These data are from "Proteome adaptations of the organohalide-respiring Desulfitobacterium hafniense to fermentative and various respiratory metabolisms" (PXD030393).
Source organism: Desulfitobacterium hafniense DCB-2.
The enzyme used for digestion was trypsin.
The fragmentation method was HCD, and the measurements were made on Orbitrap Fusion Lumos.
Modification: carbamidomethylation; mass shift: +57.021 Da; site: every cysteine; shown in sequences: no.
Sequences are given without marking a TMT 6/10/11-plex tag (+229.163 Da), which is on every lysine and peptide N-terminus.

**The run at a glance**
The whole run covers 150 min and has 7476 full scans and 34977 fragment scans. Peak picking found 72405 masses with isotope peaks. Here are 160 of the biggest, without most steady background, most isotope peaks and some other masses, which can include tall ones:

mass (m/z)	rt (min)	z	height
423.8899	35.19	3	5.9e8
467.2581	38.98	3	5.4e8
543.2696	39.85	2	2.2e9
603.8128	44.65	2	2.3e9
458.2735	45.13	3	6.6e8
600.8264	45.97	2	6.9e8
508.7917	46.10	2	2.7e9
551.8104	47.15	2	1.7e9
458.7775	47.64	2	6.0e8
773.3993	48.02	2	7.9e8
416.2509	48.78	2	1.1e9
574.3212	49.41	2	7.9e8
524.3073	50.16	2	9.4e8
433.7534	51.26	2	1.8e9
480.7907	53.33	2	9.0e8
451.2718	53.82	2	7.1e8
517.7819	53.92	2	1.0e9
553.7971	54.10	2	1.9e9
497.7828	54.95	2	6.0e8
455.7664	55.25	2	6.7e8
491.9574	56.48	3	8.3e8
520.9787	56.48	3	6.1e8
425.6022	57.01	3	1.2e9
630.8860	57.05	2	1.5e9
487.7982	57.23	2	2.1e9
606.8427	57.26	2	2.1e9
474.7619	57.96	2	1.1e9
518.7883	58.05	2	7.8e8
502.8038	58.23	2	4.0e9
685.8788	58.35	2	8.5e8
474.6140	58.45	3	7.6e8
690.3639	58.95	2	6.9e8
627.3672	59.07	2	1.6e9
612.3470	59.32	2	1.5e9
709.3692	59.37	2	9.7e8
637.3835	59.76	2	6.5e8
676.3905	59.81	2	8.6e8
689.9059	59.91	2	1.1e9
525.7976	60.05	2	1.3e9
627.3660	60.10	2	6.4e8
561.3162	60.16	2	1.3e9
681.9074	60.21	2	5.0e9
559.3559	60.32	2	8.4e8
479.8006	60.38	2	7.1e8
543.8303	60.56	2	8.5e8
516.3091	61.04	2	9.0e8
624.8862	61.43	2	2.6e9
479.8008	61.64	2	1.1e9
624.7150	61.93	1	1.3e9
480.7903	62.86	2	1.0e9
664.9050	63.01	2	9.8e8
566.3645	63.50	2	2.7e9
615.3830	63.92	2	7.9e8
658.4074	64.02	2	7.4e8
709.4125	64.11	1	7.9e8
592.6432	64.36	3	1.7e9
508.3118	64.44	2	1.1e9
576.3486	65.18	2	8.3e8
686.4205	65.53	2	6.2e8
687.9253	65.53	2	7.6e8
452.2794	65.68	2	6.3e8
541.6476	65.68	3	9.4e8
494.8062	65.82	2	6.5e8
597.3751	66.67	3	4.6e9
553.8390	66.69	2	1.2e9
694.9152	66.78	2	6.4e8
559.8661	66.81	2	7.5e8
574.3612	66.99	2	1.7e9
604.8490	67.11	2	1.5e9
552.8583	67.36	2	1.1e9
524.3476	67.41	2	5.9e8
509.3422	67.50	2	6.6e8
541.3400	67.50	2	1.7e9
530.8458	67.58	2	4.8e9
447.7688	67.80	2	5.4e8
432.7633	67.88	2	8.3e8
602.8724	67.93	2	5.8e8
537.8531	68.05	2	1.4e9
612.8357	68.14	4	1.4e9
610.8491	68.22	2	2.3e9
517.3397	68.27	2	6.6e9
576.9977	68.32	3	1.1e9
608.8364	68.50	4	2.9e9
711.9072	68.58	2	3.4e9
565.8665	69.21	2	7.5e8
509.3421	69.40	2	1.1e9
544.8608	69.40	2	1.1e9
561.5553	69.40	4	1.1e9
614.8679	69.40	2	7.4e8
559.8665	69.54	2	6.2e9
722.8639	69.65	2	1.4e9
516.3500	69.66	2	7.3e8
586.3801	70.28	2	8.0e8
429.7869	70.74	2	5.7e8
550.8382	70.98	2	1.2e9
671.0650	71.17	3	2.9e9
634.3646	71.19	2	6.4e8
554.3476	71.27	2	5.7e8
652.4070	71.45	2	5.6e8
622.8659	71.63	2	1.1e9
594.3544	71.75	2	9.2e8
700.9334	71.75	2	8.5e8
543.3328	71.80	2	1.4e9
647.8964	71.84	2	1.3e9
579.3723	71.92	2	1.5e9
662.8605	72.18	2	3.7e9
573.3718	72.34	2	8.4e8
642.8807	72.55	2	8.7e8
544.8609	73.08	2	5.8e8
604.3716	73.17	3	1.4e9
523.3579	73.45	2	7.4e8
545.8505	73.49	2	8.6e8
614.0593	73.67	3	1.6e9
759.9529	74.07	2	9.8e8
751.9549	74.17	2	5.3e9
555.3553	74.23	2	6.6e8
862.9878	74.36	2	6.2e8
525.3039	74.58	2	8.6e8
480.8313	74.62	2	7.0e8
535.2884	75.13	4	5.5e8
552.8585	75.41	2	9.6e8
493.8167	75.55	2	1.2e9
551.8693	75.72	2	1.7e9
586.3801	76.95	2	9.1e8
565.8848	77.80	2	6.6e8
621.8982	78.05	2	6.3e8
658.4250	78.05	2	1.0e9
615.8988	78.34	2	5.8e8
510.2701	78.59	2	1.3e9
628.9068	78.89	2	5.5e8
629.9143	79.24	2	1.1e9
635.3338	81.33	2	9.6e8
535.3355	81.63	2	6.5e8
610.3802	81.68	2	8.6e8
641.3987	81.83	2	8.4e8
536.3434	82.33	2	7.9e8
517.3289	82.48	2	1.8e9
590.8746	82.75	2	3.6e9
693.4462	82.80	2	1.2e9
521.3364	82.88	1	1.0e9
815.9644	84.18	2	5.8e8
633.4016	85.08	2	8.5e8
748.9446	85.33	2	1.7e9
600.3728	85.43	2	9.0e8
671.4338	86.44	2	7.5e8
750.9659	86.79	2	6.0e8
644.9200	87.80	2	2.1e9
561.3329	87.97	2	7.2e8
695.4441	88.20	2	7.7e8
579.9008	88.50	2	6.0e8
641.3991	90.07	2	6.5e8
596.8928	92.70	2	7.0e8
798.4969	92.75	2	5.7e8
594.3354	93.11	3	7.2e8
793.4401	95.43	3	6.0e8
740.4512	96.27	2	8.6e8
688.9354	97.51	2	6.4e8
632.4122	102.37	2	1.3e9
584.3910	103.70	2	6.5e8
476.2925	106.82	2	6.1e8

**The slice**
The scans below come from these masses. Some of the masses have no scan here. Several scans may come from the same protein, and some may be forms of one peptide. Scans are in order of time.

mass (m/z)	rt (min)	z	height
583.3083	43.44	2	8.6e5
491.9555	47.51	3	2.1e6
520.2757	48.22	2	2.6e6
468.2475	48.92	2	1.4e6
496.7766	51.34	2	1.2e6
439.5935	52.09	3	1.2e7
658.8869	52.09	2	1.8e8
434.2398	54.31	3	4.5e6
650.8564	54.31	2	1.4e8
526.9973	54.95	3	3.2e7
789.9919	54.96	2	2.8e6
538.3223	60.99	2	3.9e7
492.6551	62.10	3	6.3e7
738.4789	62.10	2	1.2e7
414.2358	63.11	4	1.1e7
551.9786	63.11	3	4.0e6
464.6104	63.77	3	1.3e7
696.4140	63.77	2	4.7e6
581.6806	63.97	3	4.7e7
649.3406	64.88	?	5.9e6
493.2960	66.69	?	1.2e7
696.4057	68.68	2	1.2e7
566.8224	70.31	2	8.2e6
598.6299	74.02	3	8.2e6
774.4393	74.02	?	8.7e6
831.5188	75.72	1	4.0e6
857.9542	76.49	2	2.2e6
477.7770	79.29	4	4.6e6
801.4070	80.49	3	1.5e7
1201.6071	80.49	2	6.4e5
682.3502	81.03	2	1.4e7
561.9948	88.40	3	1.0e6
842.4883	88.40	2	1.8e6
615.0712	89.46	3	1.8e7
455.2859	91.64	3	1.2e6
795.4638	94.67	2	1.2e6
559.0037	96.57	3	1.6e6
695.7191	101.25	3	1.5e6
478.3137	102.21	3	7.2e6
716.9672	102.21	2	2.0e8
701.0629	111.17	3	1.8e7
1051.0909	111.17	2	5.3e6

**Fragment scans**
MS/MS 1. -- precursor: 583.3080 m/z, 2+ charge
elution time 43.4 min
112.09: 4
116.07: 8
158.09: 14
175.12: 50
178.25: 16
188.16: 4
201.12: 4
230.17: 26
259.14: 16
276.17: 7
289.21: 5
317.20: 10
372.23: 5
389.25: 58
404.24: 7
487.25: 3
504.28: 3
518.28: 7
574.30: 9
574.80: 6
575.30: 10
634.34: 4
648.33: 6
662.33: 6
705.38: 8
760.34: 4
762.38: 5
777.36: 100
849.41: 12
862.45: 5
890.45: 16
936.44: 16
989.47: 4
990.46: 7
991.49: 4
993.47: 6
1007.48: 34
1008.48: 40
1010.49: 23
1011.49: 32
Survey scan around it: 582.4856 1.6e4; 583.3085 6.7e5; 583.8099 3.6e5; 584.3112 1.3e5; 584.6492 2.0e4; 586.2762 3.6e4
Assignments:
175.12  y1 +R
276.17  y2 +T
389.25  y3 +L
504.28  y4 +D
648.33  y6 +GS
762.38  y7 +N
849.41  y8 +S
317.20  b1 +S
404.24  b2 +S
518.28  b3 +N
575.30  b4 +G
662.33  b5 +S
777.36  b6 +D
890.45  b7 +L
991.49  b8 +T
158.09  y1-NH3
259.14  y2-NH3
372.23  y3-NH3
487.25  y4-NH3
760.34  b6-NH3
289.21  a1
634.34  a5
862.45  a7
574.30  prec-H2O++
574.80  prec-NH3++
112.09  immonium R-NH3
230.17  tag ion
Shortlist:
1. SSNGSDLTR, secure, 99%
From: Radical SAM domain protein (Dhaf_4172, B8FTT8)

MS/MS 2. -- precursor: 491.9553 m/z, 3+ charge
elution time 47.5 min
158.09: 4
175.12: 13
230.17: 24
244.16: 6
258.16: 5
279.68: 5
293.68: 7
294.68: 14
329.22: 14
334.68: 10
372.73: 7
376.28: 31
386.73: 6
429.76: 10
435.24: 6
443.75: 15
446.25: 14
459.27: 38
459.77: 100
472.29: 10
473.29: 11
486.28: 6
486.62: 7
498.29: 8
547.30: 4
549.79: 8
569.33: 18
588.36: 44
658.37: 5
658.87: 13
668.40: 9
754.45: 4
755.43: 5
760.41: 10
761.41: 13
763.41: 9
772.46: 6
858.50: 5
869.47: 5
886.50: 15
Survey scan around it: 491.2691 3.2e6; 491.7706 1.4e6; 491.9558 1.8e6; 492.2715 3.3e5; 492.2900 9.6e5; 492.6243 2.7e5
Assignments:
376.28  y1 +K
588.36  y3 +PD
294.68  y3++
258.16  b2++ +RQ(deam)
293.68  b3++ +A
772.46  b5 +VS
386.73  b5++
886.50  b6 +N
443.75  b6++
549.79  b8++ +PD
473.29  y2-H2O
498.29  b2-NH3
569.33  b3-NH3
668.40  b4-NH3
754.45  b5-H2O
755.43  b5-NH3
869.47  b6-NH3
435.24  b6-NH3++
858.50  a6
486.28  prec-NH3+++
230.17  tag ion
486.62  prec-NH3+++ 13C
Shortlist:
1. RQ(deam)AVSNPDK, secure, 99%
From: Chaperone protein DnaK (dnaK, B8FUN4)

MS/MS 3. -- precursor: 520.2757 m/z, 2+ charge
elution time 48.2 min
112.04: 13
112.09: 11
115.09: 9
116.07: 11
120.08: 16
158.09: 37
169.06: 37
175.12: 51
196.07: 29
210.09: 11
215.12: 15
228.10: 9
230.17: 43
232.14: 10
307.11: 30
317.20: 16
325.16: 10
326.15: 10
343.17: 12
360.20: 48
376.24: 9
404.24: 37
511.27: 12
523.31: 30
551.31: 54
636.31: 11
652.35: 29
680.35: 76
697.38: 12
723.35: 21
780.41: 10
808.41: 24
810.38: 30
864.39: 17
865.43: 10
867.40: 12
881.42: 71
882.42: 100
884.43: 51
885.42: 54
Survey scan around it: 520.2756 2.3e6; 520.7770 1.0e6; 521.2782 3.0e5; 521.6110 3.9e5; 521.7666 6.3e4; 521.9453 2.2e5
Assignments:
175.12  y1 +R
232.14  y2 +G
360.20  y3 +Q
636.31  y5 +FE
723.35  y6 +S
317.20  b1 +S
404.24  b2 +S
551.31  b3 +F
680.35  b4 +E
808.41  b5 +Q
865.43  b6 +G
158.09  y1-NH3
215.12  y2-NH3
343.17  y3-NH3
376.24  a2
523.31  a3
652.35  a4
780.41  a5
511.27  prec-H2O++
112.09  immonium R-NH3
120.08  immonium F
230.17  tag ion
Shortlist:
1. SSFEQGR, secure, 99%
From: Pyruvate phosphate dikinase PEP/pyruvate-binding (Dhaf_3294, B8G2G2)

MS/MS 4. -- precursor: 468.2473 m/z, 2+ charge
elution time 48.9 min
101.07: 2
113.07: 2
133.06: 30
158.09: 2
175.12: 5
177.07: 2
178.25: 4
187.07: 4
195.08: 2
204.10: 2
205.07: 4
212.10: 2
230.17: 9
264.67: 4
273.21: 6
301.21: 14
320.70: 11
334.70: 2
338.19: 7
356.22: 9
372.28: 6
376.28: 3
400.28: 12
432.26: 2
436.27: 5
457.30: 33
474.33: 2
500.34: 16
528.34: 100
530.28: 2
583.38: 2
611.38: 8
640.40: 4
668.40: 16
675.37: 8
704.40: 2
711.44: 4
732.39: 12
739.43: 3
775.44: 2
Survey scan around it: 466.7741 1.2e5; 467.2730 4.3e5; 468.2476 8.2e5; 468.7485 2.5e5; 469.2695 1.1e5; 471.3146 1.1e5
Assignments:
133.06  y1 +N
204.10  y2 +A
301.21  b1 +A
400.28  b2 +V
457.30  b3 +G
528.34  b4 +A
675.37  b5 +M(ox)
732.39  b6 +G
187.07  y2-NH3
611.38  b5-CH4SO
668.40  b6-CH4SO
739.43  b7-CH4SO
273.21  a1
372.28  a2
500.34  a4
704.40  a6
177.07  int. M(ox)G-CO
205.07  int. M(ox)G
230.17  tag ion
Shortlist:
1. AVGAM(ox)GAN, secure, 99%
From: Beta-lactamase domain protein (Dhaf_3607, B8FQT7)

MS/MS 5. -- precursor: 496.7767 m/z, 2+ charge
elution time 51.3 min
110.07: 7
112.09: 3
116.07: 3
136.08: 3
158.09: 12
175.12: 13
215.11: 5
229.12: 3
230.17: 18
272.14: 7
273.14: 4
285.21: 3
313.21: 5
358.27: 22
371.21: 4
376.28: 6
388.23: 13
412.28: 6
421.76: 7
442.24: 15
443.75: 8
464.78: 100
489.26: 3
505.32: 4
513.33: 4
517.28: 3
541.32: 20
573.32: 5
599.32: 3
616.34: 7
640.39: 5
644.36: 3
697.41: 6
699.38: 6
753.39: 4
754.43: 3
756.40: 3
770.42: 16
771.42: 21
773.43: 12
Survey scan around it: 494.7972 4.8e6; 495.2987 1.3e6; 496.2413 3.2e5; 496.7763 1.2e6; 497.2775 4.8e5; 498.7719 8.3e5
Assignments:
175.12  y1 +R
388.23  y4 +VGG
517.28  y5 +E
616.34  y6 +V
158.09  y1-NH3
215.11  y2-NH3
272.14  y3-NH3
371.21  y4-NH3
599.32  y6-NH3
412.28  b2-CH4SO
541.32  b3-CH4SO
640.39  b4-CH4SO
697.41  b5-CH4SO
754.43  b6-CH4SO
464.78  prec-CH4SO++
112.09  immonium R-NH3
230.17  tag ion
Shortlist:
1. M(ox)VEVGGR, secure, 99%
From: Pyruvate phosphate dikinase PEP/pyruvate-binding (Dhaf_3294, B8G2G2)

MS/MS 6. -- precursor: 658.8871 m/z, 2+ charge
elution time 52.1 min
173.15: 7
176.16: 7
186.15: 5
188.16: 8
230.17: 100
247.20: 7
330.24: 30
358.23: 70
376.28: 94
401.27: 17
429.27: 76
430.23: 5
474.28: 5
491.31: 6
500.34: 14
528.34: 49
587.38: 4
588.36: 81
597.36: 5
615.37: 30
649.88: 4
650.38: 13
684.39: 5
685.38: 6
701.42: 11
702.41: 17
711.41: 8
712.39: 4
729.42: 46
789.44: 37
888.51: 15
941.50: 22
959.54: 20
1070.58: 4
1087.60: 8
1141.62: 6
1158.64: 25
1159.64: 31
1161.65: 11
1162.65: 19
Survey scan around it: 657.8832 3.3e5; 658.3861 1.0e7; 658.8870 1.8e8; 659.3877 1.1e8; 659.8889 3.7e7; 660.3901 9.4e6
Relative to scan 2, the neutral mass is about 157.08 Da lighter. Recurring here: that scan's y1 and y3. Moved by the same mass: that scan's b5 to 615.37 (b4 here), b6 to 729.42 (b5 here).
Assignments:
376.28  y1 +K
491.31  y2 +D
588.36  y3 +P
702.41  y4 +N
789.44  y5 +S
888.51  y6 +V
959.54  y7 +A
358.23  b1 +Q
429.27  b2 +A
528.34  b3 +V
615.37  b4 +S
729.42  b5 +N
941.50  b7 +PD
474.28  y2-NH3
684.39  y4-H2O
685.38  y4-NH3
597.36  b4-H2O
711.41  b5-H2O
712.39  b5-NH3
330.24  a1
401.27  a2
500.34  a3
587.38  a4
701.42  a5
649.88  prec-H2O++
650.38  prec-NH3++
230.17  tag ion
Shortlist:
1. QAVSNPDK, secure, 99%
From: Chaperone protein DnaK (dnaK, B8FUN4)

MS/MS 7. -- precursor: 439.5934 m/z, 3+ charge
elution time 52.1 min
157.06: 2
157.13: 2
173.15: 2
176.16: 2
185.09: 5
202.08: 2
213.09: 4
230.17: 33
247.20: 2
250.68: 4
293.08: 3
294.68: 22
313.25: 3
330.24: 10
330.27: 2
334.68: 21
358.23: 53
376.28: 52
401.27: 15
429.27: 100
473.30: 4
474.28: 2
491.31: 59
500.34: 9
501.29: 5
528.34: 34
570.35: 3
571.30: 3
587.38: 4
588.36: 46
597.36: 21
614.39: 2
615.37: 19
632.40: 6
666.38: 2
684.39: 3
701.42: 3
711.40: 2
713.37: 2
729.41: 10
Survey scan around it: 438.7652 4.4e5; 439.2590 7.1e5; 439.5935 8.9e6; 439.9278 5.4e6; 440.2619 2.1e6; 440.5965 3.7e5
Same neutral mass as scan 6, in a different charge state and at about the same time. Shared peaks include scan 6's b1, b2, b3, b4, b5, y1, y2 and y3.
Assignments:
376.28  y1 +K
491.31  y2 +D
588.36  y3 +P
294.68  y3++
358.23  b1 +Q
429.27  b2 +A
528.34  b3 +V
615.37  b4 +S
729.41  b5 +N
473.30  y2-H2O
474.28  y2-NH3
570.35  y3-H2O
684.39  y4-H2O
597.36  b4-H2O
711.40  b5-H2O
330.24  a1
401.27  a2
500.34  a3
587.38  a4
701.42  a5
185.09  int. PD-CO
202.08  int. SN
213.09  int. PD
230.17  tag ion
Shortlist:
1. QAVSNPDK, secure, 99%
From: Chaperone protein DnaK (dnaK, B8FUN4)

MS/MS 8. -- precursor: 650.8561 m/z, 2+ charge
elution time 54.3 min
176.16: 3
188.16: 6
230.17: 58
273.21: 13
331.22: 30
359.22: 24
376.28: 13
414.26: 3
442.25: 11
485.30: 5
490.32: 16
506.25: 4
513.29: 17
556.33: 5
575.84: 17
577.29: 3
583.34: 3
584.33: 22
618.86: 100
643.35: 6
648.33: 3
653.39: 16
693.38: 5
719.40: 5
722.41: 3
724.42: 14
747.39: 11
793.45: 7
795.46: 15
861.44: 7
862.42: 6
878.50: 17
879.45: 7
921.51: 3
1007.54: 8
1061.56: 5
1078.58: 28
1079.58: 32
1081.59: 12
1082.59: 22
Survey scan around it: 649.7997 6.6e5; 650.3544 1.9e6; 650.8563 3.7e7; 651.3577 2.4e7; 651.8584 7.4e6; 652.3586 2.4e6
Assignments:
376.28  y1 +K
490.32  y2 +N
653.39  y3 +Y
724.42  y4 +A
795.46  y5 +A
359.22  b1 +E
506.25  b2 +M(ox)
577.29  b3 +A
648.33  b4 +A
878.50  y6-CH4SO
442.25  b2-CH4SO
513.29  b3-CH4SO
584.33  b4-CH4SO
747.39  b5-CH4SO
861.44  b6-CH4SO
331.22  a1
618.86  prec-CH4SO++
230.17  tag ion
Shortlist:
1. EM(ox)AAYNK, secure, 99%
From: Chaperone protein DnaK (dnaK, B8FUN4)

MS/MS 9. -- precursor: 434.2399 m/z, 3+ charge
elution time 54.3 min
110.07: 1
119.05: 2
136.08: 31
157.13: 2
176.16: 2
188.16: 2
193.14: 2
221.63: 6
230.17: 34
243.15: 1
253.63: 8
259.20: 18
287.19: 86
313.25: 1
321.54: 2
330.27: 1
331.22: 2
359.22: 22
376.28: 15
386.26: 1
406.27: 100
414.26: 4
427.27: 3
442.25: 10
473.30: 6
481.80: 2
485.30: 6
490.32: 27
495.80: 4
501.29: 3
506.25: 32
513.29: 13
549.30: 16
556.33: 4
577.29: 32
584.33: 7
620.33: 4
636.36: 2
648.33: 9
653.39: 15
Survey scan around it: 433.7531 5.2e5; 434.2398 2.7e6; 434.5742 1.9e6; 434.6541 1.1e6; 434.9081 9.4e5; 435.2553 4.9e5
Same neutral mass as scan 8, at another charge and at about the same time. The peaks in common include that scan's b1, b2, b3, b4, y1, y2 and y3.
Assignments:
376.28  y1 +K
490.32  y2 +N
653.39  y3 +Y
359.22  b1 +E
506.25  b2 +M(ox)
577.29  b3 +A
648.33  b4 +A
473.30  y2-NH3
636.36  y3-NH3
442.25  b2-CH4SO
513.29  b3-CH4SO
584.33  b4-CH4SO
331.22  a1
549.30  a3
620.33  a4
136.08  immonium Y
230.17  tag ion
Shortlist:
1. EM(ox)AAYNK, secure, 99%
From: Chaperone protein DnaK (dnaK, B8FUN4)

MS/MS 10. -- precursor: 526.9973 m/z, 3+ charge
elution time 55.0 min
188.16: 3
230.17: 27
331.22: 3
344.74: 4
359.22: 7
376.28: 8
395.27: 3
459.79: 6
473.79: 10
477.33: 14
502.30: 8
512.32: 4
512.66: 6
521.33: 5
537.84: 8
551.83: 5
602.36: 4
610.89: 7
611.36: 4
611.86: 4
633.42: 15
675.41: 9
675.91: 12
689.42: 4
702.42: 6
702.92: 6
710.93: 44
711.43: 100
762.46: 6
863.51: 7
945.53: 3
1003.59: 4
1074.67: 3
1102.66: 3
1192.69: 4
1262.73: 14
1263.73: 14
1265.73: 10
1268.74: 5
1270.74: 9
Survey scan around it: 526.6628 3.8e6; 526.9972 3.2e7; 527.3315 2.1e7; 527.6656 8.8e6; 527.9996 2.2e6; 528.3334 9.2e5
Assignments:
376.28  y1 +K
477.33  y2 +T
633.42  y4 +GV
762.46  y5 +E
863.51  y6 +T
610.89  y7++ +K
359.22  b1 +E
473.79  b4++ +KTE
1003.59  b5 +G
502.30  b5++
1102.66  b6 +V
551.83  b6++
602.36  b7++ +T
331.22  a1
1074.67  a6
230.17  tag ion
Shortlist:
1. EKTEGVTK, secure, 99%
From: Chaperone protein DnaK (dnaK, B8FUN4)

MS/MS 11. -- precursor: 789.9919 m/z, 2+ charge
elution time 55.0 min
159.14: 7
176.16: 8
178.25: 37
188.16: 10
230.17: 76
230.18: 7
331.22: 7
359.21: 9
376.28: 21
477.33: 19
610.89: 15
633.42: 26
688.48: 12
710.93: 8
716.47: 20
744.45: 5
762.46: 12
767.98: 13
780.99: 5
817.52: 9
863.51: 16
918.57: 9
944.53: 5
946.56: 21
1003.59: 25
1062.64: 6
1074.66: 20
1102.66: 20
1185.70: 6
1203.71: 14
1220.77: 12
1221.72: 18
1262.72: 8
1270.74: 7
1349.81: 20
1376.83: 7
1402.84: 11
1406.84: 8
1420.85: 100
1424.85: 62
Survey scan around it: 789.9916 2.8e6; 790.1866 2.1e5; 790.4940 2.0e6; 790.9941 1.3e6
The same neutral mass as scan 10, in a different charge state and at about the same time. Recurring here: that scan's b5, b6, y1, y2, y4, y5, y6 and y7++.
Assignments:
376.28  y1 +K
477.33  y2 +T
633.42  y4 +GV
762.46  y5 +E
863.51  y6 +T
1220.77  y7 +K
610.89  y7++
359.21  b1 +E
716.47  b2 +K
817.52  b3 +T
946.56  b4 +E
1003.59  b5 +G
1102.66  b6 +V
1203.71  b7 +T
744.45  y5-H2O
1185.70  b7-H2O
331.22  a1
688.48  a2
918.57  a4
1074.66  a6
780.99  prec-H2O++
230.17  tag ion
Shortlist:
1. EKTEGVTK, secure, 99%
From: Chaperone protein DnaK (dnaK, B8FUN4)

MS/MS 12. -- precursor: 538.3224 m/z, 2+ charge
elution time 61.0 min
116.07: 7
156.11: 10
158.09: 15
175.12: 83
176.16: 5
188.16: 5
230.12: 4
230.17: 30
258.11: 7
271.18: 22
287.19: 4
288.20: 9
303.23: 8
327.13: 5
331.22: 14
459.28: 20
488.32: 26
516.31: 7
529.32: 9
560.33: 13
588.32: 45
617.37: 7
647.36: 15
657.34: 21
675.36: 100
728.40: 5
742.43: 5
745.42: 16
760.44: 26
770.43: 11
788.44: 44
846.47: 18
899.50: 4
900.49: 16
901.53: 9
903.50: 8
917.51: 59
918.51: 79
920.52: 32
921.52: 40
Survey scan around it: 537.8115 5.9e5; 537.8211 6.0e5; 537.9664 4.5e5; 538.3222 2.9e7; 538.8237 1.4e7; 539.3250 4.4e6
Assignments:
175.12  y1 +R
288.20  y2 +L
488.32  y4 +SI
617.37  y5 +E
745.42  y6 +Q
331.22  b1 +T
459.28  b2 +Q
588.32  b3 +E
675.36  b4 +S
788.44  b5 +I
901.53  b6 +L
158.09  y1-NH3
271.18  y2-NH3
728.40  y6-NH3
657.34  b4-H2O
770.43  b5-H2O
303.23  a1
560.33  a3
647.36  a4
760.44  a5
529.32  prec-H2O++
230.12  int. QE-CO
258.11  int. QE
230.17  tag ion
Shortlist:
1. TQESILR, secure, 99%
From: Ribosomal protein uS12 methylthiotransferase RimO (rimO, Q24W37)

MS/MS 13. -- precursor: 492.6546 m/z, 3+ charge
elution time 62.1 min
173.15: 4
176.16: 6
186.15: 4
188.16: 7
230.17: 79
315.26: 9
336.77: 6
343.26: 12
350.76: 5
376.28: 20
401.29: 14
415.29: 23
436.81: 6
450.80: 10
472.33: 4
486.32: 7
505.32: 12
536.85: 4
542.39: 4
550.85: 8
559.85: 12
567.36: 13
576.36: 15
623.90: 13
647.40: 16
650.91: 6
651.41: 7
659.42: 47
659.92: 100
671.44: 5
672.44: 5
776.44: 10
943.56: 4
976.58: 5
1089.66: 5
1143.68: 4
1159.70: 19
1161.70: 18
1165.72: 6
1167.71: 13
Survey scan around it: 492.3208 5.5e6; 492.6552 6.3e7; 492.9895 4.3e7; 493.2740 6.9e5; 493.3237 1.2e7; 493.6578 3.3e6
Assignments:
376.28  y1 +K
505.32  y2 +E
576.36  y3 +A
647.40  y4 +A
776.44  y5 +E
567.36  y6++ +K
343.26  b1 +L
350.76  b2++ +K
415.29  b3++ +E
450.80  b4++ +A
486.32  b5++ +A
550.85  b6++ +E
315.26  a1
230.17  tag ion
Shortlist:
1. LKEAAEK, secure, 99%
From: Chaperone protein DnaK (dnaK, B8FUN4)

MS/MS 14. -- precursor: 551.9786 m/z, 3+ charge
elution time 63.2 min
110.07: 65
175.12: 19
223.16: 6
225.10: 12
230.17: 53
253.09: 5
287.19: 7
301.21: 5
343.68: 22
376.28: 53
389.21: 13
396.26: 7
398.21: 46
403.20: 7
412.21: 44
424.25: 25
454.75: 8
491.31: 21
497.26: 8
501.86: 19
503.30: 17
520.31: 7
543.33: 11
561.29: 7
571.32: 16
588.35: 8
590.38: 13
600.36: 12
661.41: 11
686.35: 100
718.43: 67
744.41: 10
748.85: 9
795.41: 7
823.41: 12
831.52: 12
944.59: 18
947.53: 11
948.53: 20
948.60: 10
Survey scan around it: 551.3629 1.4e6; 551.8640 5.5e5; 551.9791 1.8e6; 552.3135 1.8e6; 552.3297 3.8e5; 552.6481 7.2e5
Assignments:
376.28  y1 +K
491.31  y2 +D
590.38  y3 +V
661.41  y4 +A
718.43  y5 +G
831.52  y6 +I
287.19  b1 +G
424.25  b2 +H
571.32  b3 +F
686.35  b4 +D
343.68  b4++
823.41  b5 +H
412.21  b5++
497.26  b7++ +IG
403.20  b5-H2O++
396.26  a2
543.33  a3
795.41  a5
225.10  int. DH-CO
253.09  int. DH
110.07  immonium H
230.17  tag ion
Shortlist:
1. GHFDHIGAVDK, secure, 99%
From: Beta-lactamase domain protein (Dhaf_3607, B8FQT7)

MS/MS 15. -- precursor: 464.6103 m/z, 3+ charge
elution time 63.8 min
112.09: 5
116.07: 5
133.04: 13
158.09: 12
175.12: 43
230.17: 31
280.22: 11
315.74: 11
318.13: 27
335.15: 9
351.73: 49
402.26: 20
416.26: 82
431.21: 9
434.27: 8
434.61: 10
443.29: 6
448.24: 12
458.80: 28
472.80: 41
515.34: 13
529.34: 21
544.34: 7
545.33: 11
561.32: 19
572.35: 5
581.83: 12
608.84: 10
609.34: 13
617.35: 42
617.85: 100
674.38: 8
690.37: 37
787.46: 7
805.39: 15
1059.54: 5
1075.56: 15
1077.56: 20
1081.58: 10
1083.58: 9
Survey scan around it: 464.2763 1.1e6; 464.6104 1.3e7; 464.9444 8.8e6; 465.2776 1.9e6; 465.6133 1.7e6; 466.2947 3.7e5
Assignments:
175.12  y1 +R
335.15  y2 +C
448.24  y3 +L
561.32  y4 +I
690.37  y5 +E
805.39  y6 +D
351.73  b2++ +KD
416.26  b3++ +E
472.80  b4++ +I
529.34  b5++ +L
158.09  y1-NH3
318.13  y2-NH3
431.21  y3-NH3
112.09  immonium R-NH3
133.04  immonium C(cam)
230.17  tag ion
Shortlist:
1. KDEILCR, secure, 99%
From: Radical SAM domain protein (Dhaf_4172, B8FTT8)

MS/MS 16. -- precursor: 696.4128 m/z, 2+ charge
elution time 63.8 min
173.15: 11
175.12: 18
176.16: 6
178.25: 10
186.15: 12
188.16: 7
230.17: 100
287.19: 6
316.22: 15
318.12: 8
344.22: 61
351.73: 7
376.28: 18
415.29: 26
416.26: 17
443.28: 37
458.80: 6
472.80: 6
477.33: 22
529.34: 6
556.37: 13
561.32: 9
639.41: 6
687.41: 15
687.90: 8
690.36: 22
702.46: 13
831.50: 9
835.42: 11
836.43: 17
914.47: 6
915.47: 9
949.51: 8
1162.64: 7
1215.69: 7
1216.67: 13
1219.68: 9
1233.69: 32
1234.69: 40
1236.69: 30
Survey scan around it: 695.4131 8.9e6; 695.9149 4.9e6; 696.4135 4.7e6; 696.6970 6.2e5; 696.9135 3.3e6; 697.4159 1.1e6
Same neutral mass as scan 15, at another charge and at about the same time. Shared peaks include that scan's b4++, b5++, y1, y4 and y5.
Assignments:
175.12  y1 +R
561.32  y4 +ILC
690.36  y5 +E
702.46  b2 +KD
831.50  b3 +E
472.80  b4++ +I
529.34  b5++ +L
318.12  y2-NH3
687.41  prec-H2O++
687.90  prec-NH3++
230.17  tag ion
Shortlist:
1. KDEILCR, secure, 99%
From: Radical SAM domain protein (Dhaf_4172, B8FTT8)

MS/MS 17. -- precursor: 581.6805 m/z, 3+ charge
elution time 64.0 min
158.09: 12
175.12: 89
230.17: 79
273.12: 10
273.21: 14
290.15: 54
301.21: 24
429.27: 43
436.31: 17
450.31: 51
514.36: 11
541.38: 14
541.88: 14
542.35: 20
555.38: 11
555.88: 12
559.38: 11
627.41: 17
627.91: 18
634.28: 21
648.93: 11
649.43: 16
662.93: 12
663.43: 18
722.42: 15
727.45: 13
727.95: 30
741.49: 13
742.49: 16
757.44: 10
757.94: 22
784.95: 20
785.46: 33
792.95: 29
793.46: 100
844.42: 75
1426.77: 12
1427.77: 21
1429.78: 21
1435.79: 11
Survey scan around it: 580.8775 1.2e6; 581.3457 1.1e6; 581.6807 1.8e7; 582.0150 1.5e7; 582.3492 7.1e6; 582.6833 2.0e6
Assignments:
175.12  y1 +R
290.15  y2 +D
634.28  y6
844.42  y8 +PI
301.21  b1 +A
429.27  b2 +Q
542.35  b3 +I
450.31  b4++ +K
555.38  b6++ +PI
627.41  b8++ +SG
662.93  b9++ +A
727.45  b10++ +E
158.09  y1-NH3
273.12  y2-NH3
273.21  a1
514.36  a3
230.17  tag ion
555.88  b6++ 13C
627.91  b8++ 13C
663.43  b9++ 13C
Shortlist:
1. AQIKPISGAEDR, secure, 99%
From: Radical SAM domain protein (Dhaf_4172, B8FTT8)

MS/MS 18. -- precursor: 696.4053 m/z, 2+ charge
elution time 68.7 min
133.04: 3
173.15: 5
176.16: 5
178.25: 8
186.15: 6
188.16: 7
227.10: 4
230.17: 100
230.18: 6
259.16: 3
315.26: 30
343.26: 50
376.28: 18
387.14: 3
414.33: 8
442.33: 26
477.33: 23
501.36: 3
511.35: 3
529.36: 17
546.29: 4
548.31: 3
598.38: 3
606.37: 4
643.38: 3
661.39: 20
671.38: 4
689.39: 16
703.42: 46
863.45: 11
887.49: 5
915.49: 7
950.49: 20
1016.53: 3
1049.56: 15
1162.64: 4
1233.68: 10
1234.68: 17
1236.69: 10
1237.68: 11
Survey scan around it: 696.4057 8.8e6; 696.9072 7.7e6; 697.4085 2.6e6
Assignments:
376.28  y1 +K
477.33  y2 +T
606.37  y3 +E
703.42  y4 +P
863.45  y5 +C
950.49  y6 +S
1049.56  y7 +V
343.26  b1 +L
442.33  b2 +V
529.36  b3 +S
689.39  b4 +C
915.49  b6 +PE
1016.53  b7 +T
511.35  b3-H2O
671.38  b4-H2O
315.26  a1
414.33  a2
501.36  a3
661.39  a4
887.49  a6
227.10  int. PE
387.14  int. CPE
133.04  immonium C(cam)
230.17  tag ion
Shortlist:
1. LVSCPETK, secure, 99%
From: Beta-lactamase domain protein (Dhaf_3607, B8FQT7)

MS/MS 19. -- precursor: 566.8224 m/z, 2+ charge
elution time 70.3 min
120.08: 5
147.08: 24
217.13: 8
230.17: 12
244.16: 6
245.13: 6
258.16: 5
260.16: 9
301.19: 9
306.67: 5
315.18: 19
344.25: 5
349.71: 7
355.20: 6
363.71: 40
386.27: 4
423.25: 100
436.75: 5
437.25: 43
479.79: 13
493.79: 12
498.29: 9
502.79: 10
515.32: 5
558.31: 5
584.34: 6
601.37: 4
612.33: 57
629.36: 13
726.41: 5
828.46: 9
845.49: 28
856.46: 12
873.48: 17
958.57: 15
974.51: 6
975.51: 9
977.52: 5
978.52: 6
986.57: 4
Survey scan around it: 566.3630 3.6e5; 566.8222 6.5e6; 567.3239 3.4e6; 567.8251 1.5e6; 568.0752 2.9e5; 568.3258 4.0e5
Assignments:
147.08  y1 +Q
260.16  y2 +L
386.27  b1 +R
515.32  b2 +E
629.36  b3 +N
726.41  b4 +P
363.71  b4++
873.48  b5 +F
437.25  b5++
986.57  b6 +L
493.79  b6++
498.29  b2-NH3
612.33  b3-NH3
355.20  b4-NH3++
856.46  b5-NH3
601.37  a3
845.49  a5
958.57  a6
558.31  prec-NH3++
217.13  int. PF-CO
245.13  int. PF
120.08  immonium F
230.17  tag ion
Shortlist:
1. RENPFLQ, secure, 99%
From: Beta-lactamase domain protein (Dhaf_3607, B8FQT7)

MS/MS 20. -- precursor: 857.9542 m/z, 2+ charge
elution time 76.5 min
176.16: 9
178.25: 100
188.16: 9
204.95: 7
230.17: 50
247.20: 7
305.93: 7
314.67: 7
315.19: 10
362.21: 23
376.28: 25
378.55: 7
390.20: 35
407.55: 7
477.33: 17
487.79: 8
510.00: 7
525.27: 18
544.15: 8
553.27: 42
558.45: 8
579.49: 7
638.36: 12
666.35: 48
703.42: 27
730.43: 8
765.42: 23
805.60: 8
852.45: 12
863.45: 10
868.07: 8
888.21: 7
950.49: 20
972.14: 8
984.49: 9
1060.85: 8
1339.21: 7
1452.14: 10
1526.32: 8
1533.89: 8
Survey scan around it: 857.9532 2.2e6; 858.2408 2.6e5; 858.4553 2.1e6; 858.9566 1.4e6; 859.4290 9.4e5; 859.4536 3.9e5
Compared with scan 18, this peptide measures about 323.10 Da heavier. The peaks in common include scan 18's y1, y2, y4, y5 and y6. Moved by the same mass: scan 18's b1 to 666.35 (b3 here), b2 to 765.42 (b4 here), b3 to 852.45 (b5 here).
Assignments:
376.28  y1 +K
477.33  y2 +T
703.42  y4 +PE
863.45  y5 +C
950.49  y6 +S
390.20  b1 +C
553.27  b2 +Y
666.35  b3 +L
765.42  b4 +V
852.45  b5 +S
362.21  a1
638.36  a3
230.17  tag ion
Shortlist:
1. CYLVSCPETK, secure, 99%
From: Beta-lactamase domain protein (Dhaf_3607, B8FQT7)

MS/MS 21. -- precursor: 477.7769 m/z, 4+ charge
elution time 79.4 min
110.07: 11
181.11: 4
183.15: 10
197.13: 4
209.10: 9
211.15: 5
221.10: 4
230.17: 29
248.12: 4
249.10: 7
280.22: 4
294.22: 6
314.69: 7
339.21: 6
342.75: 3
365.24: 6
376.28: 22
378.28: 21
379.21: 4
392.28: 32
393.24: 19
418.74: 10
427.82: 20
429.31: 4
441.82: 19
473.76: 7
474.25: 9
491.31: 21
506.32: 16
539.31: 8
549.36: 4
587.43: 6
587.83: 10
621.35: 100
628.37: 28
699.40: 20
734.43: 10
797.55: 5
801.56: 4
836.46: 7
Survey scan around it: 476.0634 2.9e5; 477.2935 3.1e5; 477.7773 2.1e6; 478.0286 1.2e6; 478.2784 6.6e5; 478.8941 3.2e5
Assignments:
376.28  y1 +K
491.31  y2 +D
628.37  y3 +H
314.69  y3++
699.40  y4 +A
836.46  y5 +H
418.74  y5++
539.31  y7++ +LQ
587.83  y8++ +P
393.24  b1 +Y
506.32  b2 +L
621.35  b3 +D
734.43  b4 +L
473.76  y6-H2O++
474.25  y6-NH3++
365.24  a1
181.11  int. HA-CO
183.15  int. LP-CO
209.10  int. HA
211.15  int. LP
339.21  int. PLQ
379.21  int. LQH
110.07  immonium H
230.17  tag ion
Shortlist:
1. YLDLPLQHAHDK, secure, 99%
From: Ribosomal protein uS12 methylthiotransferase RimO (rimO, Q24W37)

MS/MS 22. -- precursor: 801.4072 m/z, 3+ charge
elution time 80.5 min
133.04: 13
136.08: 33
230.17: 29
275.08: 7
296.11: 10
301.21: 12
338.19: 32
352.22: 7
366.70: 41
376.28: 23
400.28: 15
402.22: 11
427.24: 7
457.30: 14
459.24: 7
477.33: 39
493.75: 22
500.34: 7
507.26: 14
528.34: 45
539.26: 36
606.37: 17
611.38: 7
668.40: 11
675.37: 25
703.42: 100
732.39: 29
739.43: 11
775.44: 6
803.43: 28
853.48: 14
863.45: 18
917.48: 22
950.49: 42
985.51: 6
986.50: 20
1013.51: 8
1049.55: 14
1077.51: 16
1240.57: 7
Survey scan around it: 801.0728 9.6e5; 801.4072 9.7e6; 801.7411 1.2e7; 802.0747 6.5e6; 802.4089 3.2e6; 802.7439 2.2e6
Against scan 4, this peptide measures about 1466.72 Da heavier. Recurring here: scan 4's b1, b2, b3, b4, b5 and b6.
Assignments:
376.28  y1 +K
477.33  y2 +T
606.37  y3 +E
703.42  y4 +P
352.22  y4++
863.45  y5 +C
950.49  y6 +S
1049.55  y7 +V
301.21  b1 +A
400.28  b2 +V
457.30  b3 +G
528.34  b4 +A
675.37  b5 +M(ox)
732.39  b6 +G
803.43  b7 +A
917.48  b8 +N
1077.51  b9 +C
1240.57  b10 +Y
611.38  b5-CH4SO
668.40  b6-CH4SO
739.43  b7-CH4SO
853.48  b8-CH4SO
1013.51  b9-CH4SO
500.34  a4
775.44  a7
275.08  int. NC
133.04  immonium C(cam)
136.08  immonium Y
230.17  tag ion
Shortlist:
1. AVGAM(ox)GANCYLVSCPETK, secure, 99%
From: Beta-lactamase domain protein (Dhaf_3607, B8FQT7)

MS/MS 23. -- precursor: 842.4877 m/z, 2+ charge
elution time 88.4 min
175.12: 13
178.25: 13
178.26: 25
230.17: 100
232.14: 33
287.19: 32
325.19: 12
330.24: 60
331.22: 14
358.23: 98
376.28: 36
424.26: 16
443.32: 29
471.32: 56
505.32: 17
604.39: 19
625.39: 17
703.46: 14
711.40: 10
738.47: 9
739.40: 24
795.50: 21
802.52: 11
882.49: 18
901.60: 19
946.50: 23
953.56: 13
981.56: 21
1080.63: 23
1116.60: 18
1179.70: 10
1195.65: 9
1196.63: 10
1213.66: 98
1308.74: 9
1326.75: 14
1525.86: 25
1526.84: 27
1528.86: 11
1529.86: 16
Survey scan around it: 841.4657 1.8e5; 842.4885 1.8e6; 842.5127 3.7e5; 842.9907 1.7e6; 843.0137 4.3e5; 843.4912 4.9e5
Assignments:
175.12  y1 +R
232.14  y2 +G
946.50  y10
1116.60  y12 +GL
1213.66  y13 +P
1326.75  y14 +L
287.19  b1 +G
358.23  b2 +A
471.32  b3 +L
625.39  b5 +PG
738.47  b6 +L
795.50  b7 +G
1195.65  y13-H2O
1196.63  y13-NH3
1308.74  y14-H2O
330.24  a2
443.32  a3
325.19  int. PGLG
424.26  int. PGLGV
230.17  tag ion
Shortlist:
1. GALPGLGVSSGVVEGR, secure, 99%
From: Pyruvate phosphate dikinase PEP/pyruvate-binding (Dhaf_3294, B8G2G2)

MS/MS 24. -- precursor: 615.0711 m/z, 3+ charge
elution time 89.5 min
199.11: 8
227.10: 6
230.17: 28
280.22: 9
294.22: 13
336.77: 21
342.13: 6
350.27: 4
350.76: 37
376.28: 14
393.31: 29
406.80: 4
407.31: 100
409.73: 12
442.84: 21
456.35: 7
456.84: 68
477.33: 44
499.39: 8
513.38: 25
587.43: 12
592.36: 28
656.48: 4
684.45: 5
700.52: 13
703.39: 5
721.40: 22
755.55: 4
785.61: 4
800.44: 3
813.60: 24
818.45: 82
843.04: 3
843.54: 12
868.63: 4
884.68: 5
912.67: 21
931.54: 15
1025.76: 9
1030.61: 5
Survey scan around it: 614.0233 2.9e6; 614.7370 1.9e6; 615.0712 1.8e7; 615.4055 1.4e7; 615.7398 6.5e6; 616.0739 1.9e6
Assignments:
376.28  y1 +K
477.33  y2 +T
592.36  y3 +D
721.40  y4 +E
818.45  y5 +P
409.73  y5++
931.54  y6 +L
1030.61  y7 +V
587.43  b1 +K
294.22  b1++
700.52  b2 +L
350.76  b2++
813.60  b3 +L
407.31  b3++
912.67  b4 +V
456.84  b4++
1025.76  b5 +L
513.38  b5++
703.39  y4-H2O
800.44  y5-H2O
785.61  a3
884.68  a4
199.11  int. PE-CO
227.10  int. PE
342.13  int. PED
230.17  tag ion
Shortlist:
1. KLLVLPEDTK, secure, 99%
From: Beta-lactamase domain protein (Dhaf_3607, B8FQT7)

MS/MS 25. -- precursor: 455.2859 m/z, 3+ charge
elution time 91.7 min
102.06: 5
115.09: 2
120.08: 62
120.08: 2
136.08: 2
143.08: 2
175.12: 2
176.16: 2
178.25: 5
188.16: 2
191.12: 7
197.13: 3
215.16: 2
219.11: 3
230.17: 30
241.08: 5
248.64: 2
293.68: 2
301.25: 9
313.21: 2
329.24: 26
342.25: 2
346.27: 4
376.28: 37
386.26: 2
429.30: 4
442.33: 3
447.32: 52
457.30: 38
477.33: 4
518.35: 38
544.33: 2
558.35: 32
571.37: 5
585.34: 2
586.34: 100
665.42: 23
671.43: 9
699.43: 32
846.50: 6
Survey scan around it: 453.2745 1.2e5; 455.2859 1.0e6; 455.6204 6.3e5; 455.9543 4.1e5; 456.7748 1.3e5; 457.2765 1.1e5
Assignments:
376.28  y1 +K
447.32  y2 +A
518.35  y3 +A
665.42  y4 +F
329.24  b1 +V
457.30  b2 +Q
586.34  b3 +E
699.43  b4 +I
846.50  b5 +F
301.25  a1
429.30  a2
558.35  a3
671.43  a4
115.09  int. AA-CO
143.08  int. AA
191.12  int. FA-CO
219.11  int. FA
102.06  immonium E
120.08  immonium F
230.17  tag ion
Shortlist:
1. VQEIFAAK, secure, 99%
From: Deoxyribose-phosphate aldolase (deoC, B8FUK9)

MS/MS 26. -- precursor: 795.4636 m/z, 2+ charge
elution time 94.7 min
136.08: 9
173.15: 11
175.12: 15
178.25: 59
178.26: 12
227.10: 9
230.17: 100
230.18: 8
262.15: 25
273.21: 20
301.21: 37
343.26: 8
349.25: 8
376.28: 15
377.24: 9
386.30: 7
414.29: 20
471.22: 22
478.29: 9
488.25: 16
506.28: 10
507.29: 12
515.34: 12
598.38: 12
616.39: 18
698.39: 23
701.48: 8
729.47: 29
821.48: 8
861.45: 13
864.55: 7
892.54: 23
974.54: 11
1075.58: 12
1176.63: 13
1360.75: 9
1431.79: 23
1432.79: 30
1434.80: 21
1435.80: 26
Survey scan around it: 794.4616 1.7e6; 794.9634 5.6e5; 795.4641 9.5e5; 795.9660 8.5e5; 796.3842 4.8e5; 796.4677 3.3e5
Assignments:
175.12  y1 +R
262.15  y2 +S
488.25  y4 +PE
698.39  y6 +PL
861.45  y7 +Y
974.54  y8 +L
1075.58  y9 +T
1176.63  y10 +T
301.21  b1 +A
414.29  b2 +I
515.34  b3 +T
616.39  b4 +T
729.47  b5 +L
892.54  b6 +Y
471.22  y4-NH3
598.38  b4-H2O
273.21  a1
386.30  a2
701.48  a5
864.55  a6
227.10  int. PE
136.08  immonium Y
230.17  tag ion
Shortlist:
1. AITTLYPLPESR, secure, 99%
From: Pyruvate phosphate dikinase PEP/pyruvate-binding (Dhaf_3294, B8G2G2)

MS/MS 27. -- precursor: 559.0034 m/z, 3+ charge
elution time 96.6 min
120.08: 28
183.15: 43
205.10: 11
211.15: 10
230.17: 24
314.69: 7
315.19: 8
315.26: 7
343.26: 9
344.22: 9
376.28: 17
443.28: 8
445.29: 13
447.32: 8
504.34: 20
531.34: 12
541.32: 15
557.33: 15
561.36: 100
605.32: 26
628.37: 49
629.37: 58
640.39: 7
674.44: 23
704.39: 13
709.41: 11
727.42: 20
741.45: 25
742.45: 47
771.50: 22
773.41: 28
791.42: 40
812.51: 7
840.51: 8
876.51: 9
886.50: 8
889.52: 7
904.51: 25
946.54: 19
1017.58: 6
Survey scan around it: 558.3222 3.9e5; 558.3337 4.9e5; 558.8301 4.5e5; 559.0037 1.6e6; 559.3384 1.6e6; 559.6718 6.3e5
Assignments:
376.28  y1 +K
447.32  y2 +A
504.34  y3 +G
561.36  y4 +G
674.44  y5 +I
771.50  y6 +P
343.26  b1 +I
605.32  b3 +M(ox)D
704.39  b4 +V
791.42  b5 +S
904.51  b6 +L
541.32  b3-CH4SO
640.39  b4-CH4SO
727.42  b5-CH4SO
773.41  b5-H2O
840.51  b6-CH4SO
886.50  b6-H2O
315.26  a1
876.51  a6
183.15  int. LP-CO
211.15  int. LP
230.17  tag ion
Shortlist:
1. IM(ox)DVSLPIGGAK, secure, 99%
From: Radical SAM domain protein (Dhaf_4172, B8FTT8)

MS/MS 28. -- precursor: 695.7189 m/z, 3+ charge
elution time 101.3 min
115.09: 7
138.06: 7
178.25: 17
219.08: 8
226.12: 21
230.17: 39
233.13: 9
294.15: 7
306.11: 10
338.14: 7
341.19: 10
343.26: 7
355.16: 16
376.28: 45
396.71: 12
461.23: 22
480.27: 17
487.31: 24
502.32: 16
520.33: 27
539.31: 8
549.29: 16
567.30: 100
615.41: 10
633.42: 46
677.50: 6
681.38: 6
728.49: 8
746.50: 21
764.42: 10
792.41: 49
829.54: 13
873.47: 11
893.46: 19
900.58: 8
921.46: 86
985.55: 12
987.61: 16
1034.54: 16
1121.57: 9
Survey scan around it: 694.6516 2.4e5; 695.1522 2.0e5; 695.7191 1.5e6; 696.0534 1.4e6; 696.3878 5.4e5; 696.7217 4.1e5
Assignments:
376.28  y1 +K
480.27  b2 +SY
567.30  b3 +S
792.41  b5 +PQ
921.46  b6 +E
1034.54  b7 +I
1121.57  b8 +S
487.31  y2-NH3
549.29  b3-H2O
539.31  a3
764.42  a5
893.46  a6
226.12  int. PQ
355.16  int. PQE
230.17  tag ion
Shortlist:
1. SYSPQEISAM(diox)ILQK, probable, 85%
From: Chaperone protein DnaK (dnaK, B8FUN4)

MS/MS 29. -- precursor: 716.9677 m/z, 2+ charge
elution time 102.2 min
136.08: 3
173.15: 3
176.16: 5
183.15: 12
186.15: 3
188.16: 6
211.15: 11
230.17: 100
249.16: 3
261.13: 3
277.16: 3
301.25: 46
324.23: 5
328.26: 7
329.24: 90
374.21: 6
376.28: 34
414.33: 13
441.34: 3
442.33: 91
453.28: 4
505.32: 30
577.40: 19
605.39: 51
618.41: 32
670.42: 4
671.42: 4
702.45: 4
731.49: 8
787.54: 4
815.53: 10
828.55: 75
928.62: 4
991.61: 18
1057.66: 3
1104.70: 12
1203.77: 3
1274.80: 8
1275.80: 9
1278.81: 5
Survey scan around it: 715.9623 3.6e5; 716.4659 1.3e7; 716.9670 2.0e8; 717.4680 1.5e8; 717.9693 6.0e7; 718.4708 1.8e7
Assignments:
376.28  y1 +K
505.32  y2 +E
618.41  y3 +I
731.49  y4 +I
828.55  y5 +P
991.61  y6 +Y
1104.70  y7 +L
329.24  b1 +V
442.33  b2 +L
605.39  b3 +Y
702.45  b4 +P
815.53  b5 +I
928.62  b6 +I
1057.66  b7 +E
301.25  a1
414.33  a2
577.40  a3
787.54  a5
183.15  int. PI-CO
211.15  int. PI
249.16  int. LY-CO
261.13  int. YP
277.16  int. LY
324.23  int. PII
374.21  int. LYP
453.28  int. PIIE
136.08  immonium Y
230.17  tag ion
Shortlist:
1. VLYPIIEK, secure, 99%
From: Chaperone protein DnaK (dnaK, B8FUN4)

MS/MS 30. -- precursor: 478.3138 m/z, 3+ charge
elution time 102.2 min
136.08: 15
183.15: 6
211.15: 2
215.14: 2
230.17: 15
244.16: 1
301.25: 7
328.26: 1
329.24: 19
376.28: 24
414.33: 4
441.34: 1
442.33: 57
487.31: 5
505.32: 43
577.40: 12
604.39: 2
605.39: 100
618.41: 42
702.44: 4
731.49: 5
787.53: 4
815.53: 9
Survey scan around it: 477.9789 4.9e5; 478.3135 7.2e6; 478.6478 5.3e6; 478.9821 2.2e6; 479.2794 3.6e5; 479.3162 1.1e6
Same neutral mass as scan 29, at another charge and at about the same time. Recurring here: that scan's b2, b3, b4, b5, y1, y2, y3 and y4.
Assignments:
376.28  y1 +K
505.32  y2 +E
618.41  y3 +I
731.49  y4 +I
329.24  b1 +V
442.33  b2 +L
605.39  b3 +Y
702.44  b4 +P
815.53  b5 +I
487.31  y2-H2O
244.16  y2-H2O++
301.25  a1
414.33  a2
577.40  a3
787.53  a5
183.15  int. PI-CO
211.15  int. PI
136.08  immonium Y
230.17  tag ion
Shortlist:
1. VLYPIIEK, secure, 99%
From: Chaperone protein DnaK (dnaK, B8FUN4)

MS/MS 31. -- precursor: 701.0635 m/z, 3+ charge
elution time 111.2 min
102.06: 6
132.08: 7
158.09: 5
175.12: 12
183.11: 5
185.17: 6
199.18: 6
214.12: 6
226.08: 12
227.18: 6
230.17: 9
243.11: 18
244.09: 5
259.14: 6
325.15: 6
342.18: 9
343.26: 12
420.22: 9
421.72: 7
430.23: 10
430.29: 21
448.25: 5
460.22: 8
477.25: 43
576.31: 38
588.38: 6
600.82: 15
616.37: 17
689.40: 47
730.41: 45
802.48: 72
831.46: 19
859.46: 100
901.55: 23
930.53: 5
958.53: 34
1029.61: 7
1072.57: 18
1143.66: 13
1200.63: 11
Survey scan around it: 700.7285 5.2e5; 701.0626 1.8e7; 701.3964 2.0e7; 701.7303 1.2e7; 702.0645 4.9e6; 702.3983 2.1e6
Assignments:
175.12  y1 +R
420.22  y4 +GST
477.25  y5 +G
576.31  y6 +V
689.40  y7 +L
802.48  y8 +I
901.55  y9 +V
1029.61  y10 +Q
1143.66  y11 +N
343.26  b1 +L
430.29  b2 +S
616.37  b3 +W
730.41  b4 +N
859.46  b5 +E
958.53  b6 +V
1072.57  b7 +N
1200.63  b8 +Q
158.09  y1-NH3
259.14  y2-NH3
460.22  y5-NH3
588.38  a3
831.46  a5
930.53  a6
199.18  int. IL-CO
214.12  int. VN
226.08  int. NE-H2O
227.18  int. IL
243.11  int. NQ
244.09  int. NE
342.18  int. VNQ
102.06  immonium E
230.17  tag ion
Shortlist:
1. LSWNEVNQVILVGGSTR, secure, 99%
From: Chaperone protein DnaK (dnaK, B8FUN4)

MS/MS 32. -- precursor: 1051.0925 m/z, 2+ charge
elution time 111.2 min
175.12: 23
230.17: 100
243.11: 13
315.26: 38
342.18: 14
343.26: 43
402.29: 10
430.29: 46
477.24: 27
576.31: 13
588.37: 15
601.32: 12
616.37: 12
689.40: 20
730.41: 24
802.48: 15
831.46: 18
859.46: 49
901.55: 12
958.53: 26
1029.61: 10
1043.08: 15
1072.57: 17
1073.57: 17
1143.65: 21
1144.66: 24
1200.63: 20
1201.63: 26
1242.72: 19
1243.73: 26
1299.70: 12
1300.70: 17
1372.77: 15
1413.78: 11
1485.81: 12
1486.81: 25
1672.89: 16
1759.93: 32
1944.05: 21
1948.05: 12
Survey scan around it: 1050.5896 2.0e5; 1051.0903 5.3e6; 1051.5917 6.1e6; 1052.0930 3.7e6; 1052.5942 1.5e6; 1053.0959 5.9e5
The same neutral mass as scan 31, in a different charge state and at about the same time. Shared peaks include scan 31's y1, y5, y6, y7, y8, y9, y10 and y11.
Assignments:
175.12  y1 +R
477.24  y5
576.31  y6 +V
689.40  y7 +L
802.48  y8 +I
901.55  y9 +V
1029.61  y10 +Q
1143.65  y11 +N
1242.72  y12 +V
1485.81  y14 +NE
343.26  b1 +L
430.29  b2 +S
616.37  b3 +W
730.41  b4 +N
859.46  b5 +E
958.53  b6 +V
1072.57  b7 +N
1200.63  b8 +Q
1299.70  b9 +V
315.26  a1
402.29  a2
588.37  a3
831.46  a5
243.11  int. NQ
342.18  int. VNQ
230.17  tag ion
1073.57  b7 13C
1144.66  y11 13C
1201.63  b8 13C
1243.73  y12 13C
1300.70  b9 13C
Shortlist:
1. LSWNEVNQVILVGGSTR, secure, 99%
From: Chaperone protein DnaK (dnaK, B8FUN4)

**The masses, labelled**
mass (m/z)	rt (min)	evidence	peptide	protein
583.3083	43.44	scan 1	SSNGSDLTR	Radical SAM domain protein (B8FTT8)
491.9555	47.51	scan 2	RQ(deam)AVSNPDK	dnaK
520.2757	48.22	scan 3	SSFEQGR	Pyruvate phosphate dikinase PEP/pyruvate-binding (B8G2G2)
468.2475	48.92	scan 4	AVGAM(ox)GAN	Beta-lactamase domain protein (B8FQT7)
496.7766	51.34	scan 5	M(ox)VEVGGR	Pyruvate phosphate dikinase PEP/pyruvate-binding (B8G2G2)
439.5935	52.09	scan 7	QAVSNPDK	dnaK
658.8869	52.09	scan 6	QAVSNPDK	dnaK
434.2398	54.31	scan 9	EM(ox)AAYNK	dnaK
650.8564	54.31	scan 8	EM(ox)AAYNK	dnaK
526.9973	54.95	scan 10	EKTEGVTK	dnaK
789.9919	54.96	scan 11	EKTEGVTK	dnaK
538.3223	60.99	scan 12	TQESILR	rimO
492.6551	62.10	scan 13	LKEAAEK	dnaK
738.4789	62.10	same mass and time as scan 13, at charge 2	LKEAAEK	dnaK
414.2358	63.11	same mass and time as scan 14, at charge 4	GHFDHIGAVDK	Beta-lactamase domain protein (B8FQT7)
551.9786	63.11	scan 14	GHFDHIGAVDK	Beta-lactamase domain protein (B8FQT7)
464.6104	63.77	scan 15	KDEILCR	Radical SAM domain protein (B8FTT8)
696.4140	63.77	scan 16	KDEILCR	Radical SAM domain protein (B8FTT8)
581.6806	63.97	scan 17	AQIKPISGAEDR	Radical SAM domain protein (B8FTT8)
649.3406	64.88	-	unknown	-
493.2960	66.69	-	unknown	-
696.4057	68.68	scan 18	LVSCPETK	Beta-lactamase domain protein (B8FQT7)
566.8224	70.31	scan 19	RENPFLQ	Beta-lactamase domain protein (B8FQT7)
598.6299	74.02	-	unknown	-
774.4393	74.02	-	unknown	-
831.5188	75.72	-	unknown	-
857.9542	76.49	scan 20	CYLVSCPETK	Beta-lactamase domain protein (B8FQT7)
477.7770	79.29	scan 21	YLDLPLQHAHDK	rimO
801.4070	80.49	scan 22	AVGAM(ox)GANCYLVSCPETK	Beta-lactamase domain protein (B8FQT7)
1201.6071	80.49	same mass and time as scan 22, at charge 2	AVGAM(ox)GANCYLVSCPETK	Beta-lactamase domain protein (B8FQT7)
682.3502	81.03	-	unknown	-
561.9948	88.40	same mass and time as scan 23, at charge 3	GALPGLGVSSGVVEGR	Pyruvate phosphate dikinase PEP/pyruvate-binding (B8G2G2)
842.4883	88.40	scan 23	GALPGLGVSSGVVEGR	Pyruvate phosphate dikinase PEP/pyruvate-binding (B8G2G2)
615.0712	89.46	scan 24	KLLVLPEDTK	Beta-lactamase domain protein (B8FQT7)
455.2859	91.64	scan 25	VQEIFAAK	deoC
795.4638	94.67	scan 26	AITTLYPLPESR	Pyruvate phosphate dikinase PEP/pyruvate-binding (B8G2G2)
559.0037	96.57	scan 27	IM(ox)DVSLPIGGAK	Radical SAM domain protein (B8FTT8)
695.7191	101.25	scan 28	SYSPQEISAM(diox)ILQK	dnaK
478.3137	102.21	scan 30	VLYPIIEK	dnaK
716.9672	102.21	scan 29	VLYPIIEK	dnaK
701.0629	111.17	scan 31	LSWNEVNQVILVGGSTR	dnaK
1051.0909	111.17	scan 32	LSWNEVNQVILVGGSTR	dnaK

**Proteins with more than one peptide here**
- Scans 1, 15, 16, 17 and 27: 4 peptides of Radical SAM domain protein (Dhaf_4172, B8FTT8). These scans cover residues 2-13, 185-196, 225-233 and 329-335 of its 338 residues.
- Scans 2, 6, 7, 8, 9, 10, 11, 13, 28, 29, 30, 31 and 32: 8 peptides of Chaperone protein DnaK (dnaK, B8FUN4). These scans cover residues 56-64, 85-98, 233-239, 300-316, 417-423 and 557-572 of its 614 residues.
- Scans 3, 5, 23 and 26: 4 peptides of Pyruvate phosphate dikinase PEP/pyruvate-binding (Dhaf_3294, B8G2G2). These scans cover residues 279-290, 326-332, 592-598 and 734-749 of its 837 residues.
- Scans 4, 14, 18, 19, 20, 22 and 24: 7 peptides of Beta-lactamase domain protein (Dhaf_3607, B8FQT7). These scans cover residues 6-23, 56-66, 174-183 and 199-205 of its 205 residues.
- Scans 12 and 21: 2 peptides of Ribosomal protein uS12 methylthiotransferase RimO (rimO, Q24W37). These scans cover residues 179-185 and 261-272 of its 445 residues.